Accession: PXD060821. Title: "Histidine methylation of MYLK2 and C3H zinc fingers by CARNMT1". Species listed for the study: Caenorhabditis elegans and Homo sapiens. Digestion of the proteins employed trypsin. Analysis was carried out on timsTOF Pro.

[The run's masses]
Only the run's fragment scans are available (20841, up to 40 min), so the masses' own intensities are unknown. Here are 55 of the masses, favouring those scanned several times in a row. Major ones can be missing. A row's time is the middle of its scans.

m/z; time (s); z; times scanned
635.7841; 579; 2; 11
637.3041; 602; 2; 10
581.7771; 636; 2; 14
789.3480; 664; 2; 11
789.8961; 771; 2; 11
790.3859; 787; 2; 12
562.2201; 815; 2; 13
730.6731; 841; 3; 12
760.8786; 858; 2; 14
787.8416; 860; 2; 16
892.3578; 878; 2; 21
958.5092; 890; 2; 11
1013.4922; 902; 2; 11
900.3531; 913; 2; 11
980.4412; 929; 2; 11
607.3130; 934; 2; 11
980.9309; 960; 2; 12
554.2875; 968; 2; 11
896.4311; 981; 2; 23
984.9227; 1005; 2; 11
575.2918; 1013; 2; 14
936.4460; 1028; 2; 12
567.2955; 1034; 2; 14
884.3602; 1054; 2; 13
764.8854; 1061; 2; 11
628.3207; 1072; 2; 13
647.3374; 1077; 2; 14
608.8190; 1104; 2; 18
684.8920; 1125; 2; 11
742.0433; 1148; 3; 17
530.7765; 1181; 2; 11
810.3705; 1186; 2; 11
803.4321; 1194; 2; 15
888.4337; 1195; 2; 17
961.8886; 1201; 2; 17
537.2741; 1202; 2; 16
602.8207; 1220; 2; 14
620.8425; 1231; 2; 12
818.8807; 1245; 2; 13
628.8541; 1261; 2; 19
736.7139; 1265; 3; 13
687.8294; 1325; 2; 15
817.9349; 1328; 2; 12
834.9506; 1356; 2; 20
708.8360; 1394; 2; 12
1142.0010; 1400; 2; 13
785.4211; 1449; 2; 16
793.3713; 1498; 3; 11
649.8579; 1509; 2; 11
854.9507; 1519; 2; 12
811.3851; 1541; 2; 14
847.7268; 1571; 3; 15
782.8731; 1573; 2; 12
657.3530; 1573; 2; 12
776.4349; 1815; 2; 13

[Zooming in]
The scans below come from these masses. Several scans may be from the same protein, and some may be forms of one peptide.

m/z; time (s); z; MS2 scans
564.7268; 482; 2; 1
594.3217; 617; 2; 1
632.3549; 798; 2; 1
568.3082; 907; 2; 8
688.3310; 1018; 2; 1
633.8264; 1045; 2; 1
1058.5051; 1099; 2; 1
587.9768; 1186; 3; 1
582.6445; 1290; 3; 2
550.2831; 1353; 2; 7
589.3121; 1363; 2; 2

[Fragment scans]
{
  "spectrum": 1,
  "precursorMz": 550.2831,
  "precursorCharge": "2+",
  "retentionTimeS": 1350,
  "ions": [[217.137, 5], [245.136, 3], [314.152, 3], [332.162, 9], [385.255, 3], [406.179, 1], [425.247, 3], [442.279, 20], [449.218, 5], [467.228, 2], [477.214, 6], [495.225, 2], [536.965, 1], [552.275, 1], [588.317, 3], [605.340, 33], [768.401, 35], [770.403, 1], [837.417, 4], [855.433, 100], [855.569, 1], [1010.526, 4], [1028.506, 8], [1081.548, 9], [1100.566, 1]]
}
What each peak is:
| m/z | ion |
|---|---|
| 385.26 | y3 |
| 442.28 | y4 |
| 605.34 | y5 |
| 768.40 | y6 |
| 855.43 | y7 |
| 332.16 | b3 |
| 495.23 | b4 |
| 425.25 | y4-NH3 |
| 588.32 | y5-NH3 |
| 837.42 | y7-H2O |
| 314.15 | b3-H2O |
| 477.21 | b4-H2O |
| 217.14 | a2 |
| 467.23 | a4 |
Proposed sequence: (+26.02)-AFSYYGPLR
Estimated probability: 80%
From: Serine/arginine-rich splicing factor 7 (SRSF7, Q16629, Homo sapiens), if the peptide is right

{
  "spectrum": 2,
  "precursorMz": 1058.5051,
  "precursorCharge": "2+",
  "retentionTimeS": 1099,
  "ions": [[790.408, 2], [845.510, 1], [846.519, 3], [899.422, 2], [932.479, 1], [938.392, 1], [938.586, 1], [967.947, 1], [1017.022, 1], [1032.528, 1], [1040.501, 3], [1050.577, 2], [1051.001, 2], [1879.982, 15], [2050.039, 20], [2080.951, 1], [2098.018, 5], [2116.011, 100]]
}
What each peak is: none made
Proposed sequence: no peptide assigned

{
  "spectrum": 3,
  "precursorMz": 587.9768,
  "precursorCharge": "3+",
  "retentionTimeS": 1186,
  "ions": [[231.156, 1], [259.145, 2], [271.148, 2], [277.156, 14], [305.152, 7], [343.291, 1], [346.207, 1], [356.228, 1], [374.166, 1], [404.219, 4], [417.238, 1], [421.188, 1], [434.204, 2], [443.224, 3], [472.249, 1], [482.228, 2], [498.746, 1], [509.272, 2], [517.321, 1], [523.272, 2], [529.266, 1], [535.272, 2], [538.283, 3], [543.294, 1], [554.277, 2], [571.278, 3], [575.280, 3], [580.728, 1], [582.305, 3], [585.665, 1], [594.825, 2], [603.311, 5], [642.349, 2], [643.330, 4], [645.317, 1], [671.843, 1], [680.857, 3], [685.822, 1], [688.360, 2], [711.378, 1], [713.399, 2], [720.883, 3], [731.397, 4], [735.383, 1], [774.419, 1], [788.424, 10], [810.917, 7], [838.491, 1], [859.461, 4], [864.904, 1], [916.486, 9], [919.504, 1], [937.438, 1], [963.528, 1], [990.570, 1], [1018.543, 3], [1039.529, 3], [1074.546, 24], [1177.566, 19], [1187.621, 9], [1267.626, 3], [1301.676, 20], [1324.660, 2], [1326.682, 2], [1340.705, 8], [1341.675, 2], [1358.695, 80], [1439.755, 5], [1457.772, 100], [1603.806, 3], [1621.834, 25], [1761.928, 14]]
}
What each peak is:
| m/z | ion |
|---|---|
| 417.24 | y3 |
| 603.31 | y5 |
| 731.40 | y6 |
| 788.42 | y7 |
| 859.46 | y8 |
| 916.49 | y9 |
| 509.27 | y10²⁺ |
| 1074.55 | y11 |
| 1187.62 | y12 |
| 1301.68 | y13 |
| 1358.70 | y14 |
| 1457.77 | y15 |
| 810.92 | y16²⁺ |
| 305.15 | b2 |
| 404.22 | b3 |
| 575.28 | b5 |
| 688.36 | b6 |
| 529.27 | y4-NH3 |
| 713.40 | y6-H2O |
| 642.35 | y13-H2O²⁺ |
| 1340.71 | y14-H2O |
| 1341.68 | y14-NH3 |
| 1439.76 | y15-H2O |
| 1603.81 | y16-NH3 |
| 443.22 | b4-H2O |
| 720.88 | b15-H2O²⁺ |
| 277.16 | a2 |
| 582.31 | parent-NH3³⁺ |
| 434.20 | int. YVGN |
Proposed sequence: (+42.01)-VYVGNLGTGAGKGELER
Estimated probability: 85%
From: Serine/arginine-rich splicing factor 7 (SRSF7, Q16629, Homo sapiens)

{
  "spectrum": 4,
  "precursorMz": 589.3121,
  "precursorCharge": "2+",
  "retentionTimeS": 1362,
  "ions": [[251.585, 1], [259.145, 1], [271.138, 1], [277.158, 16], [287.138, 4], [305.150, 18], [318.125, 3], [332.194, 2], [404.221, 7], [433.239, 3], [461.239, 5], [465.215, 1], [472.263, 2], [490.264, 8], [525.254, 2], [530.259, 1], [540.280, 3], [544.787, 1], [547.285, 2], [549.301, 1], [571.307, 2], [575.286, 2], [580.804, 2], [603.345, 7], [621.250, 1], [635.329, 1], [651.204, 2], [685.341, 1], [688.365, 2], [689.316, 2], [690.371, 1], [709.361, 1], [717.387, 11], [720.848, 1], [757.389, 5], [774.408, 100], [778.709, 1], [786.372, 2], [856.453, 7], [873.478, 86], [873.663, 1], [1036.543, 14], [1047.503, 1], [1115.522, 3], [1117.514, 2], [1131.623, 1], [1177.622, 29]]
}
Against scan 3, this peptide measures about 584.30 Da lighter. Recurring here: scan 3's b2, b3, b5 and b6. Shifted by that mass: scan 3's y9 to 332.19 (y4 here), y13 to 717.39 (y8 here), y14 to 774.41 (y9 here), y15 to 873.48 (y10 here).
What each peak is:
| m/z | ion |
|---|---|
| 332.19 | y4 |
| 433.24 | y5 |
| 490.26 | y6 |
| 603.35 | y7 |
| 717.39 | y8 |
| 774.41 | y9 |
| 873.48 | y10 |
| 1036.54 | y11 |
| 305.15 | b2 |
| 404.22 | b3 |
| 461.24 | b4 |
| 575.29 | b5 |
| 688.37 | b6 |
| 757.39 | y9-NH3 |
| 856.45 | y10-NH3 |
| 287.14 | b2-H2O |
| 277.16 | a2 |
| 547.29 | a5 |
| 580.80 | parent-NH3²⁺ |
| 1177.62 | parent |
| 271.14 | int. VGN |
Proposed sequence: (+42.01)-VYVGNLGTGAGK
Estimated probability: 85%
From: Serine/arginine-rich splicing factor 7 (SRSF7, Q16629, Homo sapiens)

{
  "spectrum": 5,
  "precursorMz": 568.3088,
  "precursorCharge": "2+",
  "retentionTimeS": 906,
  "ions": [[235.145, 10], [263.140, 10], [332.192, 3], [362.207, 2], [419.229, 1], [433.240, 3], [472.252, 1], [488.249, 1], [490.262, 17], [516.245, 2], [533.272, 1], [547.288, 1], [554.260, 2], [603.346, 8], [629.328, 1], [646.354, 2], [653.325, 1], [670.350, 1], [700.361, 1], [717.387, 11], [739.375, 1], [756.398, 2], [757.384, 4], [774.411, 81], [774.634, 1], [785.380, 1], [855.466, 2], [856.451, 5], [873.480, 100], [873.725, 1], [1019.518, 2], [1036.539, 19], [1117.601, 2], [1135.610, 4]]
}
Compared with scan 4, this peptide measures about 42.01 Da lighter. Shared peaks include that scan's y4, y5, y6, y7, y8, y9, y10 and y11. Shifted by that mass: that scan's b2 to 263.14, b3 to 362.21, b4 to 419.23, b5 to 533.27, b6 to 646.35.
What each peak is:
| m/z | ion |
|---|---|
| 332.19 | y4 |
| 433.24 | y5 |
| 490.26 | y6 |
| 603.35 | y7 |
| 717.39 | y8 |
| 774.41 | y9 |
| 873.48 | y10 |
| 1036.54 | y11 |
| 263.14 | b2 |
| 362.21 | b3 |
| 419.23 | b4 |
| 533.27 | b5 |
| 646.35 | b6 |
| 472.25 | y6-H2O |
| 700.36 | y8-NH3 |
| 756.40 | y9-H2O |
| 757.38 | y9-NH3 |
| 855.47 | y10-H2O |
| 856.45 | y10-NH3 |
| 1019.52 | y11-NH3 |
| 516.25 | b5-NH3 |
| 629.33 | b6-NH3 |
| 235.15 | a2 |
| 1135.61 | parent |
Proposed sequence: VYVGNLGTGAGK
Estimated probability: 99%
From: Serine/arginine-rich splicing factor 7 (SRSF7, Q16629, Homo sapiens)

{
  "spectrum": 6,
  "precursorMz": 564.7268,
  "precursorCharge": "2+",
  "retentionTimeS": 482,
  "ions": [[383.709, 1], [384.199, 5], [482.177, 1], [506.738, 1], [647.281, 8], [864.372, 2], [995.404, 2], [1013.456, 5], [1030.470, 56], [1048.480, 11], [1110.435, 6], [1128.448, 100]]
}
What each peak is:
| m/z | ion |
|---|---|
| 647.28 | y5 |
| 482.18 | b4 |
| 864.37 | b7 |
| 995.40 | b8 |
| 384.20 | b4-H3PO4 |
| 383.71 | b7-H3PO4²⁺ |
| 1128.45 | parent |
Proposed sequence: RSAS(+79.97)PERMD
Estimated probability: 70%
Alternative assignments: RS(+79.97)ASPERMD (20%)
From: Serine/arginine-rich splicing factor 7 (SRSF7, Q16629, Homo sapiens)

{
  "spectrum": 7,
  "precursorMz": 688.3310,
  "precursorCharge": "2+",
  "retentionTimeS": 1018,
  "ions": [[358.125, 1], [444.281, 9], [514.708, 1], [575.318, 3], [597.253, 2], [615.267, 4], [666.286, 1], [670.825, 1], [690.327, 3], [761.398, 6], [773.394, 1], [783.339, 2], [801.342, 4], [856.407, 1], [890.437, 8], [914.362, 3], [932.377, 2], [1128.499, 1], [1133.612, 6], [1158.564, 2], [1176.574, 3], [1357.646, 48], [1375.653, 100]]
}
What each peak is:
| m/z | ion |
|---|---|
| 575.32 | y6 |
| 761.40 | y7 |
| 890.44 | y8 |
| 615.27 | b5 |
| 801.34 | b6 |
| 597.25 | b5-H2O |
| 783.34 | b6-H2O |
| 1375.65 | parent |
Proposed sequence: QEVEEWVASGNK
Estimated probability: 90%
From: Bifunctional methylenetetrahydrofolate dehydrogenase/cyclohydrolase, mitochondrial (MTHFD2, P13995, Homo sapiens)

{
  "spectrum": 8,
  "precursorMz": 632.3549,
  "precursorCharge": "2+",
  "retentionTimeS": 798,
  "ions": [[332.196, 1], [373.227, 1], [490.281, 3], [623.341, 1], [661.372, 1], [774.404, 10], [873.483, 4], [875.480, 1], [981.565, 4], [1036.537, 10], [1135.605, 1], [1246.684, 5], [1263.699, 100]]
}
Compared with scan 5, this peptide measures about 128.09 Da heavier. The peaks in common include scan 5's y4, y9, y10 and y11. Shifted by that mass: that scan's b5 to 661.37 (b6 here).
What each peak is:
| m/z | ion |
|---|---|
| 332.20 | y4 |
| 774.40 | y9 |
| 873.48 | y10 |
| 1036.54 | y11 |
| 1135.61 | y12 |
| 661.37 | b6 |
| 373.23 | b3-H2O |
| 623.34 | parent-H2O²⁺ |
| 1263.70 | parent |
Proposed sequence: KVYVGNLGTGAGK
Estimated probability: 99%
From: Serine/arginine-rich splicing factor 7 (SRSF7, Q16629, Homo sapiens)

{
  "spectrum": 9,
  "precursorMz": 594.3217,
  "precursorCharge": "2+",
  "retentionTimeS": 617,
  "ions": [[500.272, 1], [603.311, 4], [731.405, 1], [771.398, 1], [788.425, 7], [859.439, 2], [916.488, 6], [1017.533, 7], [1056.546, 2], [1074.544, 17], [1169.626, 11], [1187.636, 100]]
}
Relative to scan 3, the neutral mass is about 574.28 Da lighter. Shared peaks include that scan's y5, y6, y7, y9 and y11.
What each peak is:
| m/z | ion |
|---|---|
| 603.31 | y5 |
| 731.41 | y6 |
| 788.43 | y7 |
| 916.49 | y9 |
| 1017.53 | y10 |
| 1074.54 | y11 |
| 771.40 | b9 |
| 500.27 | y10-H2O²⁺ |
| 1056.55 | y11-H2O |
| 1187.64 | parent |
Proposed sequence: LGTGAGKGELER
Estimated probability: 99%
From: Serine/arginine-rich splicing factor 7 (SRSF7, Q16629, Homo sapiens)

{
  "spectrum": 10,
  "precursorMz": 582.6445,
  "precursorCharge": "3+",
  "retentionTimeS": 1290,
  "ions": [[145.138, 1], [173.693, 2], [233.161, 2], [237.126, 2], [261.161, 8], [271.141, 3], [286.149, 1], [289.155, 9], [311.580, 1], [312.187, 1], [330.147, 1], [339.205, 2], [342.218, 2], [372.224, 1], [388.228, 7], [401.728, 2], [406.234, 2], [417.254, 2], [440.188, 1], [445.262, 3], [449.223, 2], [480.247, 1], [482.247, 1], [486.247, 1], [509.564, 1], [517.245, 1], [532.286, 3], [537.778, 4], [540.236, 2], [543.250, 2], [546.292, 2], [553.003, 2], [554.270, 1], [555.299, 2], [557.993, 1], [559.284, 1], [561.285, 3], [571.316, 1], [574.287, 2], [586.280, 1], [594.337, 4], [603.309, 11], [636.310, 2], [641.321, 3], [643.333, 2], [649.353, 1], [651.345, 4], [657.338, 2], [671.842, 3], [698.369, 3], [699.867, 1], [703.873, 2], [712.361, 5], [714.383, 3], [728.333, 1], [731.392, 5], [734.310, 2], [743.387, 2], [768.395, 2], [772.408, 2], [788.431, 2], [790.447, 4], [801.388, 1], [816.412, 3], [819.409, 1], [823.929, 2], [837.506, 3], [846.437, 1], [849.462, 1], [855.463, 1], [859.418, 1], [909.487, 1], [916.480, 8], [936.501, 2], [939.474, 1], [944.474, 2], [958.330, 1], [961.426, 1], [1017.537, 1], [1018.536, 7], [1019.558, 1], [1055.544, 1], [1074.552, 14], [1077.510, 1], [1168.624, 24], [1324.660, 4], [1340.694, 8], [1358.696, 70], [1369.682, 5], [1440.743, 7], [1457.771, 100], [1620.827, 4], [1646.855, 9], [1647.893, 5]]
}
Against scan 3, this peptide measures about 16.00 Da lighter. Recurring here: scan 3's y5, y6, y7, y9, y11, y14 and y15. Moved by the same mass: scan 3's b2 to 289.16, b3 to 388.23, b5 to 559.28.
What each peak is:
| m/z | ion |
|---|---|
| 546.29 | y4 |
| 603.31 | y5 |
| 731.39 | y6 |
| 788.43 | y7 |
| 916.48 | y9 |
| 1017.54 | y10 |
| 1074.55 | y11 |
| 537.78 | y11²⁺ |
| 651.35 | y13²⁺ |
| 1358.70 | y14 |
| 1457.77 | y15 |
| 1620.83 | y16 |
| 289.16 | b2 |
| 388.23 | b3 |
| 559.28 | b5 |
| 286.15 | y2-H2O |
| 586.28 | y5-NH3 |
| 714.38 | y6-NH3 |
| 1340.69 | y14-H2O |
| 1440.74 | y15-NH3 |
| 271.14 | b2-H2O |
| 712.36 | b7-NH3 |
| 261.16 | a2 |
Proposed sequence: (+26.02)-VYVGNLGTGAGKGELER
Estimated probability: 75%
From: Serine/arginine-rich splicing factor 7 (SRSF7, Q16629, Homo sapiens), if the peptide is right

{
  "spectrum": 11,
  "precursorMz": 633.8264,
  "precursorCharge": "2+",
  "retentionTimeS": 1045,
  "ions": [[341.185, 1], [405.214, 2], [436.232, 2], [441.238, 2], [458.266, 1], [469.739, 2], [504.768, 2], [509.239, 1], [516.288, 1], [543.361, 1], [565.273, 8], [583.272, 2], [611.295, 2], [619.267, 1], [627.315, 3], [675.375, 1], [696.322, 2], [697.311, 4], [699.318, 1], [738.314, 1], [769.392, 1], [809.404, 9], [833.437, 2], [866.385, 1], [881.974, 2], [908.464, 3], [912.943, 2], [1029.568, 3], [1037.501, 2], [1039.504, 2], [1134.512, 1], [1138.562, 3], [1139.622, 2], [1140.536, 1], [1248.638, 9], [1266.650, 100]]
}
What each peak is:
| m/z | ion |
|---|---|
| 436.23 | y3 |
| 565.27 | y4 |
| 696.32 | y5 |
| 809.40 | y6 |
| 908.46 | y7 |
| 1037.50 | y8 |
| 1138.56 | y9 |
| 458.27 | b4 |
| 341.19 | b3-H2O |
| 441.24 | b4-NH3 |
| 1266.65 | parent |
Proposed sequence: KTEVLMENFR
Estimated probability: 99%
From: RuvB-like 1 (RUVBL1, Q9Y265, Homo sapiens)

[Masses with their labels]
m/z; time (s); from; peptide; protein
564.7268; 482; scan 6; RSAS(+79.97)PERMD (site uncertain); SRSF7
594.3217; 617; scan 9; LGTGAGKGELER; SRSF7
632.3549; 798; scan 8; KVYVGNLGTGAGK; SRSF7
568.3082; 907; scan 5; VYVGNLGTGAGK; SRSF7
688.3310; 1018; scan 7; QEVEEWVASGNK; MTHFD2
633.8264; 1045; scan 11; KTEVLMENFR; RUVBL1
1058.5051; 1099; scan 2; unlabelled; -
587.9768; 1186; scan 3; (+42.01)-VYVGNLGTGAGKGELER; SRSF7
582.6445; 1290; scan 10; (+26.02)-VYVGNLGTGAGKGELER (uncertain); SRSF7, if the peptide is right
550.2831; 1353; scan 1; (+26.02)-AFSYYGPLR (uncertain); SRSF7, if the peptide is right
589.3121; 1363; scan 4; (+42.01)-VYVGNLGTGAGK; SRSF7

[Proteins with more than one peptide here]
- Scans 3, 4, 5, 6, 8 and 9: 5 peptides of Serine/arginine-rich splicing factor 7 (SRSF7, Q16629, Homo sapiens). These scans cover residues 12-29 and 230-238 of its 238 residues. Scans 1 and 10 may belong here too.